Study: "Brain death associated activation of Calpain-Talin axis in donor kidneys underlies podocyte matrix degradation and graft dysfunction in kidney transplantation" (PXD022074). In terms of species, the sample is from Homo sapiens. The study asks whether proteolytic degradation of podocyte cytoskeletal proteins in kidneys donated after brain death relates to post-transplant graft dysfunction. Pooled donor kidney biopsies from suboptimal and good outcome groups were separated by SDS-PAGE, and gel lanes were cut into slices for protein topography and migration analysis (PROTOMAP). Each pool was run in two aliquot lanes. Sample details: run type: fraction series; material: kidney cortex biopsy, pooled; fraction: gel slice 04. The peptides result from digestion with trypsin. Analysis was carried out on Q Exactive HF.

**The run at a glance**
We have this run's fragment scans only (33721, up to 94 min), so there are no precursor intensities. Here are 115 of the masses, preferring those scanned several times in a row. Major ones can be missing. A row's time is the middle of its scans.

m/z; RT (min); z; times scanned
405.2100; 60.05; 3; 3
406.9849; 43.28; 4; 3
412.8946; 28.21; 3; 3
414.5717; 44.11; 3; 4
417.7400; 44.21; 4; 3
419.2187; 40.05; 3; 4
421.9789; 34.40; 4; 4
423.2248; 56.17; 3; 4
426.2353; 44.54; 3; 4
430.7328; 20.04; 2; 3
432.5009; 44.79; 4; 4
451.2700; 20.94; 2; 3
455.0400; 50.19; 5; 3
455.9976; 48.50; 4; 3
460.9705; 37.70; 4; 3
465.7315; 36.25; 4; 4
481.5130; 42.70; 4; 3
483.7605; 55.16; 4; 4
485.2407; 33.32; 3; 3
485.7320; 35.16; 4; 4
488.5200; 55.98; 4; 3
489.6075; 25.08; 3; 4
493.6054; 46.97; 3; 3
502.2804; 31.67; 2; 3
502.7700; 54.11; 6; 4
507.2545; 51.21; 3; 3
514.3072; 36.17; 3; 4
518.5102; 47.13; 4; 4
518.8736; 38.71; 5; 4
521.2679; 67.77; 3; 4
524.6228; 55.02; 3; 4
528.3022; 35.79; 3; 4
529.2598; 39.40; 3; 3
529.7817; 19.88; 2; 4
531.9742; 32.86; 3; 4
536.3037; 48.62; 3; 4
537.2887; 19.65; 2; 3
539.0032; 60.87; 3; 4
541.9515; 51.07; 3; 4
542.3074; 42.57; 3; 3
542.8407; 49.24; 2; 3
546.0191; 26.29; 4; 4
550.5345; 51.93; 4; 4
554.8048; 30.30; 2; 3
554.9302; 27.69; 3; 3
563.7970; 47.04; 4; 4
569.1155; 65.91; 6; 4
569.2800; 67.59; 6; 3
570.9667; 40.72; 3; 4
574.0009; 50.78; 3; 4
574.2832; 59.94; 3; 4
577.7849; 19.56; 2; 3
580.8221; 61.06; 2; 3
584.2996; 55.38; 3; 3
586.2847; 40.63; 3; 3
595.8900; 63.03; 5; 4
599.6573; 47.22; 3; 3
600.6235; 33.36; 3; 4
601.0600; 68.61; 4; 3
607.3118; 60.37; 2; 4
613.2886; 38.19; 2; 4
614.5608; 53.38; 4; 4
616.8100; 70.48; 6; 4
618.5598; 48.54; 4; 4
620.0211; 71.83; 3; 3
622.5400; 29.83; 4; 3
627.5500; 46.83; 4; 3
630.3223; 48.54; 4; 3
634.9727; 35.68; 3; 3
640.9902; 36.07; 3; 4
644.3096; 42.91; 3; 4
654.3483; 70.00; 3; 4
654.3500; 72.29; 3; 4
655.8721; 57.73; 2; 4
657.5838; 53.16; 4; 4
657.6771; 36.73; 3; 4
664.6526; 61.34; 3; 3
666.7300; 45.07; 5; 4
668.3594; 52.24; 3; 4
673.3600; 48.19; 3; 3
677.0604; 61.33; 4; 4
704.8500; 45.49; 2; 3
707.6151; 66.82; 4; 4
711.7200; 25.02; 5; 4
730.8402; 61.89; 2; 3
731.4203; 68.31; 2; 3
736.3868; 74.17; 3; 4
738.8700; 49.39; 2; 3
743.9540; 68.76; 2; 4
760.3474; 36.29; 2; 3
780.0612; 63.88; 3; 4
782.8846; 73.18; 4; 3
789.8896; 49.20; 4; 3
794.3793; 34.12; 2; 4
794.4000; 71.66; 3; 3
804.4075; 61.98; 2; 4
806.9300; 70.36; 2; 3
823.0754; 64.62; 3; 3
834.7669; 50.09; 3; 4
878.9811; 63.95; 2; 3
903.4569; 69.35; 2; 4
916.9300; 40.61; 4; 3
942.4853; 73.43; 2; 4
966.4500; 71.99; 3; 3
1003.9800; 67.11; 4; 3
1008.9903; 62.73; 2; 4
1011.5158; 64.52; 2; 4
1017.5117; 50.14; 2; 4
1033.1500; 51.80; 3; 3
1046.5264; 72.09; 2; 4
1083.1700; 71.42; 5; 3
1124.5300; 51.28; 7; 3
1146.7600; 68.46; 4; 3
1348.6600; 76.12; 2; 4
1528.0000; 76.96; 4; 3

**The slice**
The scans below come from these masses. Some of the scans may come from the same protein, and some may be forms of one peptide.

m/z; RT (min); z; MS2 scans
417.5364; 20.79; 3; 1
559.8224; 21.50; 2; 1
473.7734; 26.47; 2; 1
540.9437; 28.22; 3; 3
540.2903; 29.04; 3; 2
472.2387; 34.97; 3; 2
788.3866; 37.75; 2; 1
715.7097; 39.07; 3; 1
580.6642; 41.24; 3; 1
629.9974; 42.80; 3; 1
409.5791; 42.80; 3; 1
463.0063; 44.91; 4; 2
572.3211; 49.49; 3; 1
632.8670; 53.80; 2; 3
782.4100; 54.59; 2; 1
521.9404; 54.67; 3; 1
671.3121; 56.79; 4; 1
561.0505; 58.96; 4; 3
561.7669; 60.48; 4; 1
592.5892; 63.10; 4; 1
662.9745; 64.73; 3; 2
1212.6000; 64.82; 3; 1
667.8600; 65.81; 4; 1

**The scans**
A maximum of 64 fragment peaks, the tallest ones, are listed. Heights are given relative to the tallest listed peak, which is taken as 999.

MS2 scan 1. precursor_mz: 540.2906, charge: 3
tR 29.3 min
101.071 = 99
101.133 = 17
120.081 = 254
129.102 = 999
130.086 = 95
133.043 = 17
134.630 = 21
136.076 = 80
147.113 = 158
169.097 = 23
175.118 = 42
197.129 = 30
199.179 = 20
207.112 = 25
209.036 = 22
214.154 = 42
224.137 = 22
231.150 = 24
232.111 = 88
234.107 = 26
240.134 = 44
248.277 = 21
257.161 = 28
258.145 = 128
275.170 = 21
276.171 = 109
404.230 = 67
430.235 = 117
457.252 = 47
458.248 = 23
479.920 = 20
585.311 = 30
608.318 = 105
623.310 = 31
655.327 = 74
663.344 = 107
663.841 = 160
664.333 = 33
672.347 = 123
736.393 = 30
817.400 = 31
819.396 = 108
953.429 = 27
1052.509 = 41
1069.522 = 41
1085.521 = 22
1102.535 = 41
Assignments: 147.113 is y1, 275.170 is y2, 430.235 is y7^2+, 1102.535 is y9, 608.318 is y10^2+, 672.347 is y11^2+, 736.393 is y12^2+, 276.171 is b2, 404.230 is b3, 623.310 is b10^2+, 129.102 is y1-H2O, 130.086 is y1-NH3, 257.161 is y2-H2O, 258.145 is y2-NH3, 1085.521 is y9-NH3, 663.344 is y11-H2O^2+, 663.841 is b11-H2O^2+, 664.333 is b11-NH3^2+, 101.071 is imm(Q), 120.081 is imm(F)
Sequence: FKQLQDEREAVQK
Match confidence: 0.99
Other contenders: none
From: a variant or close relative of Spectrin beta chain, non-erythrocytic 1 (SPTBN1, Q01082)

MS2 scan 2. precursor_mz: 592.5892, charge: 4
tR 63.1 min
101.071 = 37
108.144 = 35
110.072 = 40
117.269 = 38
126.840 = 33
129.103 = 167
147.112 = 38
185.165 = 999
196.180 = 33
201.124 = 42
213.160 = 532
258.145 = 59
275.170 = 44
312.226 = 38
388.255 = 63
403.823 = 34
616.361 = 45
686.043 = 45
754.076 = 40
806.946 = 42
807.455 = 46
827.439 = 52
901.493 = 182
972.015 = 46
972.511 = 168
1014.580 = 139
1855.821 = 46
Assignments: 147.112 is y1, 275.170 is y2, 388.255 is y3, 616.361 is y5, 901.493 is y8, 1014.580 is y9, 806.946 is y14^2+, 972.015 is y17^2+, 686.043 is y18^3+, 213.160 is b2, 312.226 is b3, 129.103 is y1-H2O, 258.145 is y2-NH3, 827.439 is y7-NH3, 185.165 is a2, 201.124 is internal LS, 101.071 is imm(Q), 110.072 is imm(H), 807.455 is y14^2+ isotope
Sequence: VLVLSQDYGKHLLGVEDLLQK
Match confidence: 0.99
Other contenders: none
From: Spectrin beta chain, non-erythrocytic 1 (SPTBN1, Q01082)

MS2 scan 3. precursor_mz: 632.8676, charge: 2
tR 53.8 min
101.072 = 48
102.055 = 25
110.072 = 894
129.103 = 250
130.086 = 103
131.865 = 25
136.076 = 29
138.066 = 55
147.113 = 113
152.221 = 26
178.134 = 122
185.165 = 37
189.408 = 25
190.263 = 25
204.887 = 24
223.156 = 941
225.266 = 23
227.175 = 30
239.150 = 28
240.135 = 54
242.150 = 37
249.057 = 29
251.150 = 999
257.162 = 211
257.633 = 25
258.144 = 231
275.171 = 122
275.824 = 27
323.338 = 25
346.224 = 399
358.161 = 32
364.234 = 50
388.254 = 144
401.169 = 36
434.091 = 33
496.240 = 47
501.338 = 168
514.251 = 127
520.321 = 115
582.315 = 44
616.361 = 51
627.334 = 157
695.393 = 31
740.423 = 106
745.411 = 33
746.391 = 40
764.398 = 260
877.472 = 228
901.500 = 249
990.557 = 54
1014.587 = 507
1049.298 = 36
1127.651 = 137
Compared with scan 2, this peptide measures about 1102.61 Da lighter. The peaks in common include scan 2's y1, y2, y3, y5, y8 and y9.
Assignments: 147.113 is y1, 275.171 is y2, 388.254 is y3, 501.338 is y4, 616.361 is y5, 745.411 is y6, 901.500 is y8, 1014.587 is y9, 1127.651 is y10, 251.150 is b2, 364.234 is b3, 520.321 is b5, 764.398 is b7, 877.472 is b8, 990.557 is b9, 129.103 is y1-H2O, 130.086 is y1-NH3, 257.162 is y2-H2O, 258.144 is y2-NH3, 346.224 is b3-H2O, 746.391 is b7-H2O, 223.156 is a2, 227.175 is internal LL, 242.150 is internal LQ, 358.161 is internal EDL, 401.169 is internal GVED, 101.072 is imm(Q), 102.055 is imm(E), 110.072 is imm(H)
Sequence: HLLGVEDLLQK
Match confidence: 0.99
Other contenders: none
From: Spectrin beta chain, non-erythrocytic 1 (SPTBN1, Q01082)

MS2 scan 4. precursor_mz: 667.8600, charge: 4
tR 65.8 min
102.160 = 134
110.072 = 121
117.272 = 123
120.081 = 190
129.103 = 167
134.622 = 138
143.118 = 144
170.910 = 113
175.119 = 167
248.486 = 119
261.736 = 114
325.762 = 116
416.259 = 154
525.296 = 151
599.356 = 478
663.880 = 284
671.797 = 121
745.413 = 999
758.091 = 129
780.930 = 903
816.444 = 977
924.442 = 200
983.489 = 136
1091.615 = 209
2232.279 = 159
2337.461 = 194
Assignments: 175.119 is y1, 416.259 is y4, 599.356 is y11^2+, 663.880 is y12^2+, 745.413 is y13^2+, 780.930 is y14^2+, 816.444 is y15^2+, 924.442 is b8, 983.489 is b17-H2O^2+, 110.072 is imm(H)
Sequence: KHEAIETDIAAYEERVQAVVAVAR
Match confidence: 0.90
Other contenders: none
From: Spectrin beta chain, non-erythrocytic 1 (SPTBN1, Q01082)

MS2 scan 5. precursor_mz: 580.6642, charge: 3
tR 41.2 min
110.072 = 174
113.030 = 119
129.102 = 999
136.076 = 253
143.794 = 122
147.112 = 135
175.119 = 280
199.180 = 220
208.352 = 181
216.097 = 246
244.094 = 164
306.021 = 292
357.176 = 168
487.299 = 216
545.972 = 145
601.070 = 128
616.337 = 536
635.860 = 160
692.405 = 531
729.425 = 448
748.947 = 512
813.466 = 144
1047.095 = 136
Assignments: 175.119 is y1, 487.299 is y4, 616.337 is y5, 729.425 is y6, 635.860 is y10^2+, 692.405 is y11^2+, 748.947 is y12^2+, 813.466 is y13^2+, 244.094 is b2, 357.176 is b3, 216.097 is a2
Sequence: NELIRQEKLEQLAR
Match confidence: 0.99
Other contenders: none
From: Spectrin beta chain, non-erythrocytic 1 (SPTBN1, Q01082) (or a close relative)

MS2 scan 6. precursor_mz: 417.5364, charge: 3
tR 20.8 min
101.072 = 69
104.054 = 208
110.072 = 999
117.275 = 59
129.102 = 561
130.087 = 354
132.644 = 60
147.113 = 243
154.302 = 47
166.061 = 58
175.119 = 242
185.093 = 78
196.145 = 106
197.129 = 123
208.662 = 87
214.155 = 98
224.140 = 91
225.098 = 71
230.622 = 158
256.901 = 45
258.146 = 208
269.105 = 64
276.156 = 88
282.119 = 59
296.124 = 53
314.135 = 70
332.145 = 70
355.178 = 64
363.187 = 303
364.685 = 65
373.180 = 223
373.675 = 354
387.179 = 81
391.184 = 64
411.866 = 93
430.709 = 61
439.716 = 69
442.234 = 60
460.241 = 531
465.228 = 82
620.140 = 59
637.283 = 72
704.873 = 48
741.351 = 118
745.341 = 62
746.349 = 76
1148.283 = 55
Assignments: 147.113 is y1, 276.156 is y2, 363.187 is y3, 460.241 is y4, 230.622 is y4^2+, 741.351 is y7, 439.716 is y8^2+, 129.102 is y1-H2O, 130.087 is y1-NH3, 258.146 is y2-H2O, 442.234 is y4-H2O, 430.709 is y8-H2O^2+, 224.140 is b2-H2O, 355.178 is b3-H2O, 637.283 is b6-NH3, 387.179 is b7-H2O^2+, 101.072 is a1, 214.155 is a2, 411.866 is precursor-NH3^3+, 185.093 is internal PS, 225.098 is internal HS, 269.105 is internal MH, 282.119 is internal HSG, 296.124 is internal PSE-H2O, 314.135 is internal PSE, 104.054 is imm(M), 110.072 is imm(H)
Sequence: QLMHSGHPSEK
Match confidence: 0.99
Other contenders: none
From: Spectrin beta chain, non-erythrocytic 1 (SPTBN1, Q01082)

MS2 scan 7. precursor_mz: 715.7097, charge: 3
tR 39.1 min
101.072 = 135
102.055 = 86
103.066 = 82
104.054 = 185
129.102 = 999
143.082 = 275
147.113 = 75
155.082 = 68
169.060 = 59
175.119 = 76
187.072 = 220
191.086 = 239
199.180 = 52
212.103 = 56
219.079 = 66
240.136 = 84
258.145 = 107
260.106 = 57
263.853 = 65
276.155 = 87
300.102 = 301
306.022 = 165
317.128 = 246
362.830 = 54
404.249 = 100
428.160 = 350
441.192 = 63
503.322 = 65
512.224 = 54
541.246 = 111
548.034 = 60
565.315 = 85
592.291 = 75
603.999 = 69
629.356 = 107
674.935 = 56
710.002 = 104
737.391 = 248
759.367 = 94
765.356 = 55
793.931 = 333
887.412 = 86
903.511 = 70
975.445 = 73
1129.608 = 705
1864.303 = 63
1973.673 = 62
Assignments: 147.113 is y1, 276.155 is y2, 404.249 is y3, 503.322 is y4, 903.511 is y8, 1129.608 is y10, 565.315 is y10^2+, 629.356 is y11^2+, 737.391 is y13^2+, 793.931 is y14^2+, 187.072 is b2, 759.367 is b7, 129.102 is y1-H2O, 258.145 is y2-H2O, 169.060 is b2-H2O, 300.102 is b3-H2O, 428.160 is b4-H2O, 541.246 is b5-H2O, 102.055 is a1, 260.106 is internal MQ, 317.128 is internal GMQ, 101.072 is imm(Q), 104.054 is imm(M)
Sequence: EGMQLISEKPETEAVVKEK
Match confidence: 0.99
Other contenders: none
From: Spectrin beta chain, non-erythrocytic 1 (SPTBN1, Q01082)

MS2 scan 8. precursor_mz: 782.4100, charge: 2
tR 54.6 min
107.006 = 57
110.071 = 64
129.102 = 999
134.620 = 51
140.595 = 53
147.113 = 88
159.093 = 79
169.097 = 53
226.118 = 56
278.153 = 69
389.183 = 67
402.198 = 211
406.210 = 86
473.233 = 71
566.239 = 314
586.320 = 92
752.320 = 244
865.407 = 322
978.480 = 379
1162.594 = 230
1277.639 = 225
Assignments: 147.113 is y1, 278.153 is y2, 406.210 is y3, 566.239 is y4, 752.320 is y5, 865.407 is y6, 978.480 is y7, 1162.594 is y9, 1277.639 is y10, 402.198 is b4, 473.233 is b5, 586.320 is b6, 129.102 is y1-H2O, 389.183 is y3-NH3, 159.093 is imm(W)
Sequence: SAKDALLLWC[Carbamidomethyl]QMK
Match confidence: 0.90
Other contenders: none
From: Spectrin beta chain, non-erythrocytic 1 (SPTBN1, Q01082) (or a close relative)

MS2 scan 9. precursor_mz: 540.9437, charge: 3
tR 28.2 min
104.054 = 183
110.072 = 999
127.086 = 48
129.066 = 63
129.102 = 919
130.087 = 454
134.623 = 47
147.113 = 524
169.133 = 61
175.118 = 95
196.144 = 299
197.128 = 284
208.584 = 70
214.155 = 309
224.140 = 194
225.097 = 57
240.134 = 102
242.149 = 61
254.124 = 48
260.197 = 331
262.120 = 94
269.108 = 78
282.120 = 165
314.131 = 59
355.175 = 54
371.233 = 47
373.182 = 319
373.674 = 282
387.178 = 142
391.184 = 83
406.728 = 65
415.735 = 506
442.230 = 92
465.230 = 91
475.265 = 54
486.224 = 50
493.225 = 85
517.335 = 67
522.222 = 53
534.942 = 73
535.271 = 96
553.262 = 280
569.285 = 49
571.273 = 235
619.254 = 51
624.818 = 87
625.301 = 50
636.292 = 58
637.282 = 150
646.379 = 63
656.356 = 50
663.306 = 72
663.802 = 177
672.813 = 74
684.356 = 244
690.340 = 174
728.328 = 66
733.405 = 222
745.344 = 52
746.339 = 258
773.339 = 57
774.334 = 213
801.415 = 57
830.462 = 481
Relative to scan 6, this peptide measures about 370.22 Da heavier. The peaks in common include that scan's y1. Shifted by that mass, divided by the ion's charge: that scan's y2 to 646.379 (y5 here), y3 to 733.405 (y6 here), y4 to 830.462 (y7 here), y4^2+ to 415.735 (y7^2+ here), y8^2+ to 624.818 (y11^2+ here).
Assignments: 147.113 is y1, 260.197 is y2, 517.335 is y4, 646.379 is y5, 733.405 is y6, 830.462 is y7, 415.735 is y7^2+, 624.818 is y11^2+, 690.340 is y12^2+, 242.149 is b2, 129.102 is y1-H2O, 130.087 is y1-NH3, 371.233 is y3-H2O, 406.728 is y7-H2O^2+, 475.265 is y8-H2O^2+, 224.140 is b2-H2O, 355.175 is b3-H2O, 493.225 is b4-NH3, 636.292 is b6-H2O, 637.282 is b6-NH3, 774.334 is b7-NH3, 387.178 is b7-H2O^2+, 214.155 is a2, 534.942 is precursor-H2O^3+, 535.271 is precursor-NH3^3+, 225.097 is internal HS, 269.108 is internal MH, 282.120 is internal HSG, 442.230 is internal PSEK, 571.273 is internal PSEKE, 684.356 is internal PSEKEI, 104.054 is imm(M), 110.072 is imm(H)
Sequence: QLMHSGHPSEKEIK
Match confidence: 0.99
Other contenders: none
From: Spectrin beta chain, non-erythrocytic 1 (SPTBN1, Q01082)

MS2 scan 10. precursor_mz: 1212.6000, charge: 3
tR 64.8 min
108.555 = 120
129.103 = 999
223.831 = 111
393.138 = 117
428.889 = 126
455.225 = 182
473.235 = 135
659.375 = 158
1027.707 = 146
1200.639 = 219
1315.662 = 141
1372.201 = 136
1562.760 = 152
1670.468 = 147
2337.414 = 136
Assignments: 659.375 is y7, 1200.639 is y12, 1315.662 is y24^2+, 1372.201 is y25^2+, 473.235 is b4, 129.103 is y1-H2O, 455.225 is b4-H2O
Sequence: DTKQAEAFLNNQEYVLAHTEMPTTLEGAEAAIK isolated at M+2
Match confidence: 0.50
Other contenders: none
From: Spectrin beta chain, non-erythrocytic 1 (SPTBN1, Q01082), if the peptide is right

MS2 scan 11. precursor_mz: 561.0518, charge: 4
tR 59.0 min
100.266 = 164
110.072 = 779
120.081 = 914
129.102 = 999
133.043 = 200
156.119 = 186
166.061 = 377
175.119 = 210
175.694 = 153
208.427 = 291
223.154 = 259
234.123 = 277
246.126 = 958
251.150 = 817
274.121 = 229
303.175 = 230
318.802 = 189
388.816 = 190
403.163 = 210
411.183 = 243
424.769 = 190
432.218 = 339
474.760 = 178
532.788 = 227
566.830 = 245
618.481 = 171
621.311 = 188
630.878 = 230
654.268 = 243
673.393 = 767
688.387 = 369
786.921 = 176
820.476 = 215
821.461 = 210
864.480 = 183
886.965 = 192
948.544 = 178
Assignments: 175.119 is y1, 303.175 is y2, 432.218 is y3, 673.393 is y5, 820.476 is y6, 948.544 is y7, 474.760 is y7^2+, 566.830 is y9^2+, 630.878 is y10^2+, 688.387 is y11^2+, 251.150 is b2, 411.183 is b3, 223.154 is a2, 246.126 is internal C[Carbamidomethyl]L-CO, 274.121 is internal C[Carbamidomethyl]L, 403.163 is internal C[Carbamidomethyl]LE, 110.072 is imm(H), 120.081 is imm(F), 133.043 is imm(C(cam))
Sequence: IHC[Carbamidomethyl]LENVDKALQFLKEQR
Match confidence: 0.99
Other contenders: none
From: Spectrin beta chain, non-erythrocytic 1 (SPTBN1, Q01082) (or a close relative)

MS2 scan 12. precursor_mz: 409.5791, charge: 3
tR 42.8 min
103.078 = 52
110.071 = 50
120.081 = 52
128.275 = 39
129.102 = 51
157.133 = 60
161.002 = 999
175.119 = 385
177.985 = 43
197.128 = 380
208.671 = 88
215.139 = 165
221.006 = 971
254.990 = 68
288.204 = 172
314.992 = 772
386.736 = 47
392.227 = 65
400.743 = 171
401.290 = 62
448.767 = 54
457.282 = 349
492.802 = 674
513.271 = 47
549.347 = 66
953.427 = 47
Assignments: 175.119 is y1, 288.204 is y2, 401.290 is y3, 400.743 is y6^2+, 457.282 is y7^2+, 492.802 is y8^2+, 549.347 is y9^2+, 392.227 is y6-NH3^2+, 448.767 is y7-NH3^2+, 215.139 is a2
Sequence: ELALRNELIR
Match confidence: 0.99
Other contenders: none
From: Spectrin beta chain, non-erythrocytic 1 (SPTBN1, Q01082) (or a close relative)

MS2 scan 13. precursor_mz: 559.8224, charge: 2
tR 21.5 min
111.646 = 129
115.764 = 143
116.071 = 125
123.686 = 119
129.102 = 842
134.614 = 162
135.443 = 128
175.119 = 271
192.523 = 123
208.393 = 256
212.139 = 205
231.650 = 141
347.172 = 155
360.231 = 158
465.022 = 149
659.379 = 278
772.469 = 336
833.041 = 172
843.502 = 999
Assignments: 175.119 is y1, 360.231 is y3, 659.379 is y6, 772.469 is y7, 843.502 is y8, 347.172 is b3, 212.139 is b2-CH4SO
Sequence: M[Oxidation]KALAVEGKR
Match confidence: 0.99
Other contenders: none
From: Spectrin beta chain, non-erythrocytic 1 (SPTBN1, Q01082) (or a close relative)

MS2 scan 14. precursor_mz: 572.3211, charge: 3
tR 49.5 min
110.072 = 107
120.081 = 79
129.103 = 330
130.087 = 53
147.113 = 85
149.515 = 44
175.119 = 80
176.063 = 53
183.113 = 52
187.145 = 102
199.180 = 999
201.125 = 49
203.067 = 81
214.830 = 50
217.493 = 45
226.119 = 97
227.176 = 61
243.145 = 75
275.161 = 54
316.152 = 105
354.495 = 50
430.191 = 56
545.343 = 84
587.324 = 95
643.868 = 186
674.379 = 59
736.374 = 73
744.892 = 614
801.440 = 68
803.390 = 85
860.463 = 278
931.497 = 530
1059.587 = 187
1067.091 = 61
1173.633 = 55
Assignments: 147.113 is y1, 545.343 is y4, 674.379 is y5, 860.463 is y6, 931.497 is y7, 1059.587 is y8, 1173.633 is y9, 587.324 is y9^2+, 643.868 is y10^2+, 744.892 is y12^2+, 801.440 is y13^2+, 227.176 is b2, 129.103 is y1-H2O, 130.087 is y1-NH3, 736.374 is y12-NH3^2+, 199.180 is a2, 183.113 is internal IS-H2O, 201.125 is internal IS, 203.067 is internal SD, 243.145 is internal NK, 316.152 is internal ISD, 430.191 is internal SDIN
Sequence: LISDINKAWERLEK
Match confidence: 0.99
Other contenders: none
From: Spectrin beta chain, non-erythrocytic 1 (SPTBN1, Q01082) (or a close relative)

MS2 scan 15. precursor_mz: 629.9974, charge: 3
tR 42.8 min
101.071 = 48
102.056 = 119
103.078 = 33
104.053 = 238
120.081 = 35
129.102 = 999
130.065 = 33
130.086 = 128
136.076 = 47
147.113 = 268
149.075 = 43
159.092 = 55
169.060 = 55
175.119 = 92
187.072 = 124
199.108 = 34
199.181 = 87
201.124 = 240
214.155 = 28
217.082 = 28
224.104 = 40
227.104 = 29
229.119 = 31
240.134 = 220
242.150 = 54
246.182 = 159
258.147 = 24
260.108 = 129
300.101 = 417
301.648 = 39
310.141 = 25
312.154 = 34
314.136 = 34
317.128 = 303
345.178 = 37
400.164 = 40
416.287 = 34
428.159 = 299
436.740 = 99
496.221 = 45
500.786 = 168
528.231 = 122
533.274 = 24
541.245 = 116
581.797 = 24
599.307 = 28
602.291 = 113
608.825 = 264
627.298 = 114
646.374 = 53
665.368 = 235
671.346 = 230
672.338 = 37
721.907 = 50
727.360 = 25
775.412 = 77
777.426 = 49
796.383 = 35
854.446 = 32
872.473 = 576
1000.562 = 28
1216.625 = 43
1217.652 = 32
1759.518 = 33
Relative to scan 7, this peptide measures about 257.14 Da lighter. The peaks in common include scan 7's b2 and y1. Shifted by that mass, divided by the ion's charge: scan 7's y4 to 246.182 (y2 here), y8 to 646.374 (y6 here), y10 to 872.473 (y8 here), y10^2+ to 436.740 (y8^2+ here), y11^2+ to 500.786 (y9^2+ here).
Assignments: 147.113 is y1, 246.182 is y2, 416.287 is y4, 646.374 is y6, 775.412 is y7, 872.473 is y8, 436.740 is y8^2+, 1000.562 is y9, 500.786 is y9^2+, 1216.625 is y11, 608.825 is y11^2+, 665.368 is y12^2+, 721.907 is y13^2+, 187.072 is b2, 672.338 is b6, 129.102 is y1-H2O, 130.086 is y1-NH3, 777.426 is y14-NH3^2+, 169.060 is b2-H2O, 300.101 is b3-H2O, 428.159 is b4-H2O, 541.245 is b5-H2O, 102.056 is a1, 199.108 is internal PE-CO, 201.124 is internal IS, 214.155 is internal QL-CO, 217.082 is internal SE, 227.104 is internal PE, 240.134 is internal EK-H2O, 242.150 is internal QL, 258.147 is internal EK, 260.108 is internal MQ, 317.128 is internal GMQ, 345.178 is internal SEK, 528.231 is internal PETEA, 627.298 is internal PETEAV, 101.071 is imm(Q), 104.053 is imm(M)
Sequence: EGMQLISEKPETEAVVK
Match confidence: 0.99
Other contenders: none
From: Spectrin beta chain, non-erythrocytic 1 (SPTBN1, Q01082)

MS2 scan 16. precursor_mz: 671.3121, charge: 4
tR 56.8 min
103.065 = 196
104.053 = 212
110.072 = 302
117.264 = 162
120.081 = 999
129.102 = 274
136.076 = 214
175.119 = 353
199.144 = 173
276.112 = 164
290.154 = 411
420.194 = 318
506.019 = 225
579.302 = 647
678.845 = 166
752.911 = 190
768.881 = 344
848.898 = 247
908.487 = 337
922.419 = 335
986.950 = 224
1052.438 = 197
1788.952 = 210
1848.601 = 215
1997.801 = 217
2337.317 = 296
Assignments: 175.119 is y1, 768.881 is y12^2+, 848.898 is y13^2+, 986.950 is y15^2+, 579.302 is b5, 290.154 is b5^2+, 420.194 is b7^2+, 678.845 is y11-NH3^2+, 104.053 is imm(M), 110.072 is imm(H), 120.081 is imm(F), 136.076 is imm(Y)
Sequence: DRVAHMEFC[Carbamidomethyl]YQELC[Carbamidomethyl]QLAAERR
Match confidence: 0.90
Other contenders: none
From: Spectrin beta chain, non-erythrocytic 1 (SPTBN1, Q01082)

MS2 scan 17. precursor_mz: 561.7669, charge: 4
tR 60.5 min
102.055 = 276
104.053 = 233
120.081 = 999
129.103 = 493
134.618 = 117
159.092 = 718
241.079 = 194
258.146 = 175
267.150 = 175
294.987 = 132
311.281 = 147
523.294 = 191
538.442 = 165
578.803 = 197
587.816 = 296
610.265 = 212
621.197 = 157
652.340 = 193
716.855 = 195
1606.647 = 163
Assignments: 267.150 is y4^2+, 523.294 is y8^2+, 587.816 is y9^2+, 652.340 is y10^2+, 716.855 is y11^2+, 610.265 is b4, 129.103 is y1-H2O, 258.146 is y2-H2O, 578.803 is y9-H2O^2+, 102.055 is imm(E), 104.053 is imm(M), 120.081 is imm(F), 159.092 is imm(W)
Sequence: FFWEMAEEEGWIREKEK
Match confidence: 0.90
Other contenders: none
From: Spectrin beta chain, non-erythrocytic 1 (SPTBN1, Q01082)

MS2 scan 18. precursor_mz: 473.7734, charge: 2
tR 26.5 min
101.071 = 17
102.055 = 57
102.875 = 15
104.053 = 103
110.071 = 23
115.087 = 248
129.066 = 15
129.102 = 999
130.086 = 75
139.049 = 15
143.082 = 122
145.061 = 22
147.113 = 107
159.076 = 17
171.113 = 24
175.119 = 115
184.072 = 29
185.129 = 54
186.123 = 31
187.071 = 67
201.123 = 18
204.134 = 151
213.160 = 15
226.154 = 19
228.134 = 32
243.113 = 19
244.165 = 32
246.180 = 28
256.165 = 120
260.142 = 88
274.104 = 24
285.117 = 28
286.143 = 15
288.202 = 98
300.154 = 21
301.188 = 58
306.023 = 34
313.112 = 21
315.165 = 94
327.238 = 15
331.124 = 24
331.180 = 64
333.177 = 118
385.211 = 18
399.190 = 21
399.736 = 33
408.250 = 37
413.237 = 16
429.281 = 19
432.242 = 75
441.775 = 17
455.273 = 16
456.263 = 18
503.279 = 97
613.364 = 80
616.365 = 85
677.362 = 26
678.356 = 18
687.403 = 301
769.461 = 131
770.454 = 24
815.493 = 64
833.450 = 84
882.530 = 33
Assignments: 147.113 is y1, 204.134 is y2, 333.177 is y3, 432.242 is y4, 503.279 is y5, 616.365 is y6, 687.403 is y7, 815.493 is y8, 408.250 is y8^2+, 260.142 is b2, 331.180 is b3, 129.102 is y1-H2O, 130.086 is y1-NH3, 186.123 is y2-H2O, 315.165 is y3-H2O, 399.736 is y8-NH3^2+, 243.113 is b2-NH3, 256.165 is internal ALA, 300.154 is internal AVE, 413.237 is internal LAVE, 102.055 is imm(E), 104.053 is imm(M)
Sequence: MKALAVEGK
Match confidence: 0.99
Other contenders: none
From: Spectrin beta chain, non-erythrocytic 1 (SPTBN1, Q01082) (or a close relative)
Apparently also in the isolation window: AAGSGELGVTM[Oxidation]KGPK/3 at m/z 473.58, with 143.082 is b2, 244.165 is y2, 301.188 is y3, 429.281 is y4, 677.362 is y6, 833.450 is y8

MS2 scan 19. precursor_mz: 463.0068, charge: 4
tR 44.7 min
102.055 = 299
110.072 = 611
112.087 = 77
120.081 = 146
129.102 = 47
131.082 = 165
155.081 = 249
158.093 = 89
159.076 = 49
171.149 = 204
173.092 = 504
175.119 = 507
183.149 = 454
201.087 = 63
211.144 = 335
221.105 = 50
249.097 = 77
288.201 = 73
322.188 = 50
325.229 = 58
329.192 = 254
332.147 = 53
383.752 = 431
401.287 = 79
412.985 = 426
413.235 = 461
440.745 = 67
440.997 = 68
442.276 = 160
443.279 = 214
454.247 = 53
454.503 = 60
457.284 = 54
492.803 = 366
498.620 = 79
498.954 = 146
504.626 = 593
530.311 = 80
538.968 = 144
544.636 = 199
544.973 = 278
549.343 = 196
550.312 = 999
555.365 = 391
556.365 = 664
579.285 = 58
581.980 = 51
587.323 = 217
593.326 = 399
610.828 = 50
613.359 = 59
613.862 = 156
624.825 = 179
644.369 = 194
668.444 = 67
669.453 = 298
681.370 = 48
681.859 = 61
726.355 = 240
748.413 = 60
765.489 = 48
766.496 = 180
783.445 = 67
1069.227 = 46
Relative to scan 12, this peptide measures about 622.28 Da heavier. The peaks in common include that scan's y1, y2, y3, y7^2+, y8^2+ and y9^2+.
Assignments: 175.119 is y1, 288.201 is y2, 401.287 is y3, 644.369 is y5, 457.284 is y7^2+, 492.803 is y8^2+, 549.343 is y9^2+, 613.862 is y10^2+, 504.626 is y12^3+, 550.312 is y13^3+, 412.985 is y13^4+, 593.326 is y14^3+, 201.087 is b2, 158.093 is y1-NH3, 783.445 is y6-NH3, 173.092 is a2, 102.055 is imm(E), 110.072 is imm(H), 112.087 is imm(R-NH3), 413.235 is y13^4+ isotope
Sequence: AEHERELALRNELIR
Match confidence: 0.99
Other contenders: none
From: Spectrin beta chain, non-erythrocytic 1 (SPTBN1, Q01082)
Apparently also in the isolation window: SAPLLLPGR/2 at m/z 462.29, with 159.076 is b2, 329.192 is y3, 442.276 is y4, 555.365 is y5, 668.444 is y6

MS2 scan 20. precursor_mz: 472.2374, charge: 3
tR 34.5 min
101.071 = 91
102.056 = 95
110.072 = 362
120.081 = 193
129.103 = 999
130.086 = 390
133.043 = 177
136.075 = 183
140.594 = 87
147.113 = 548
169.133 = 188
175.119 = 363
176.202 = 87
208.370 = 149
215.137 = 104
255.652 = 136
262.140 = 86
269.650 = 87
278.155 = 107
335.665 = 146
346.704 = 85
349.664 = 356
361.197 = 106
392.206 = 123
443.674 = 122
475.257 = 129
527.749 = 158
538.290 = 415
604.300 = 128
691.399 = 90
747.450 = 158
Assignments: 147.113 is y1, 262.140 is y2, 475.257 is y4, 604.300 is y5, 538.290 is b4, 269.650 is b4^2+, 349.664 is b5^2+, 527.749 is b8^2+, 129.103 is y1-H2O, 130.086 is y1-NH3, 102.056 is imm(E), 110.072 is imm(H), 133.043 is imm(C(cam))
Sequence: MRIHC[Carbamidomethyl]LENVDK
Match confidence: 0.99
Other contenders: none
From: Spectrin beta chain, non-erythrocytic 1 (SPTBN1, Q01082) (or a close relative)

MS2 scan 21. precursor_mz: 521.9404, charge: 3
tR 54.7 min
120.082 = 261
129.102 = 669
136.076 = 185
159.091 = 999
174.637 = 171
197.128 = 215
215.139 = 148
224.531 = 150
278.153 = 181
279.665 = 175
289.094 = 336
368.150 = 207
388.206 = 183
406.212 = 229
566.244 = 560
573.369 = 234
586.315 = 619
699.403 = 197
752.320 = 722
The same neutral mass as scan 8, in a different charge state and at about the same time. Recurring here: that scan's b6, y2, y3, y4 and y5.
Assignments: 278.153 is y2, 406.212 is y3, 566.244 is y4, 752.320 is y5, 586.315 is b6, 699.403 is b7, 129.102 is y1-H2O, 368.150 is y5-NH3^2+, 289.094 is internal C[Carbamidomethyl]Q, 159.091 is imm(W)
Sequence: SAKDALLLWC[Carbamidomethyl]QMK
Match confidence: 0.99
Other contenders: none
From: Spectrin beta chain, non-erythrocytic 1 (SPTBN1, Q01082) (or a close relative)

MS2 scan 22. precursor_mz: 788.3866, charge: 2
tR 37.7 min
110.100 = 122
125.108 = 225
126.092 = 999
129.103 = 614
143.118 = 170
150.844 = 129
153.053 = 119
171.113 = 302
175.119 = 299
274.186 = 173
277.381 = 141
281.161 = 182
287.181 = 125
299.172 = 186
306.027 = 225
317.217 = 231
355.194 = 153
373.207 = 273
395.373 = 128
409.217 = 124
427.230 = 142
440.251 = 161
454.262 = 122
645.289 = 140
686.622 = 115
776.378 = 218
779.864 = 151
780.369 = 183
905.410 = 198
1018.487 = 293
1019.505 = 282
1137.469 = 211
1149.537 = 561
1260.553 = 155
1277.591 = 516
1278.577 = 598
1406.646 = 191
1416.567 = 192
Assignments: 175.119 is y1, 274.186 is y2, 776.378 is y6, 905.410 is y7, 1018.487 is y8, 1149.537 is y9, 1277.591 is y10, 171.113 is b1, 299.172 is b2, 427.230 is b3, 1260.553 is y10-NH3, 281.161 is b2-H2O, 409.217 is b3-H2O, 143.118 is a1, 779.864 is precursor-NH3^2+, 780.369 is precursor-NH3^2+ isotope
Sequence: [Acetyl]-KQQMLENQMEVR
Match confidence: 0.85
Other contenders: none
From: Spectrin beta chain, non-erythrocytic 1 (SPTBN1, Q01082)

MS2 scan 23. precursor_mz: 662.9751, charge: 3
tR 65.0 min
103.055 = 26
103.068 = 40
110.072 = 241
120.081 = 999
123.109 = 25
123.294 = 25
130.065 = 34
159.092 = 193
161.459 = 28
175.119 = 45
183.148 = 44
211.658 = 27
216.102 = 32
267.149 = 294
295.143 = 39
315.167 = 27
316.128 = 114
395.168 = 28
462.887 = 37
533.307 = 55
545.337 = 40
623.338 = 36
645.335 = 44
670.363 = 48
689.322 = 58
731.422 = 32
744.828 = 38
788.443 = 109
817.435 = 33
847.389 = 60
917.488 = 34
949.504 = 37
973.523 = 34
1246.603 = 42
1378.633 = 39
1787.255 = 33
Assignments: 545.337 is y4, 731.422 is y5, 788.443 is y6, 917.488 is y7, 1246.603 is y10, 689.322 is y11^2+, 295.143 is b2, 744.828 is y12-H2O^2+, 847.389 is b13-H2O^2+, 267.149 is a2, 316.128 is internal WE, 120.081 is imm(F), 159.092 is imm(W)
Sequence: FFWEMAEEEGWIREK
Match confidence: 0.99
Other contenders: none
From: Spectrin beta chain, non-erythrocytic 1 (SPTBN1, Q01082)

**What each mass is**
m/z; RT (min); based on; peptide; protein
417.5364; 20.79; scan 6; QLMHSGHPSEK; SPTBN1
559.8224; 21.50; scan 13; M[Oxidation]KALAVEGKR; SPTBN1 (or a close relative)
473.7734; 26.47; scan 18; MKALAVEGK; SPTBN1 (or a close relative)
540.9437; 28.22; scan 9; QLMHSGHPSEKEIK; SPTBN1
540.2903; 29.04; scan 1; FKQLQDEREAVQK; a variant or close relative of SPTBN1
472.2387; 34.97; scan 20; MRIHC[Carbamidomethyl]LENVDK; SPTBN1 (or a close relative)
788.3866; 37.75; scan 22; [Acetyl]-KQQMLENQMEVR; SPTBN1
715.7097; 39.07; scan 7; EGMQLISEKPETEAVVKEK; SPTBN1
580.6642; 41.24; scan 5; NELIRQEKLEQLAR; SPTBN1 (or a close relative)
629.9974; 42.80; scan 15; EGMQLISEKPETEAVVK; SPTBN1
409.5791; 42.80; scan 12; ELALRNELIR; SPTBN1 (or a close relative)
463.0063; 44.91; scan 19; AEHERELALRNELIR; SPTBN1
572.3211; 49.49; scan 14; LISDINKAWERLEK; SPTBN1 (or a close relative)
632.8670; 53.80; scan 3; HLLGVEDLLQK; SPTBN1
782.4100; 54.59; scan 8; SAKDALLLWC[Carbamidomethyl]QMK; SPTBN1 (or a close relative)
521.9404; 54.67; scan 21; SAKDALLLWC[Carbamidomethyl]QMK; SPTBN1 (or a close relative)
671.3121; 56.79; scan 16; DRVAHMEFC[Carbamidomethyl]YQELC[Carbamidomethyl]QLAAERR; SPTBN1
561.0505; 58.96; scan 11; IHC[Carbamidomethyl]LENVDKALQFLKEQR; SPTBN1 (or a close relative)
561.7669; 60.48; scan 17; FFWEMAEEEGWIREKEK; SPTBN1
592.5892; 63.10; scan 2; VLVLSQDYGKHLLGVEDLLQK; SPTBN1
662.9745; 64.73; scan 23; FFWEMAEEEGWIREK; SPTBN1
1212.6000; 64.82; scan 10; DTKQAEAFLNNQEYVLAHTEMPTTLEGAEAAIK isolated at M+2 (uncertain); SPTBN1, if the peptide is right
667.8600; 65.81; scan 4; KHEAIETDIAAYEERVQAVVAVAR; SPTBN1

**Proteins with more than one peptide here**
- Scans 1, 2, 3, 4, 5, 6, 7, 8, 9, 11, 12, 13, 14, 15, 16, 17, 18, 19, 20, 21, 22 and 23: 21 peptides of Spectrin beta chain, non-erythrocytic 1 (SPTBN1, Q01082) or of its close relatives. Scan 10 may belong here too.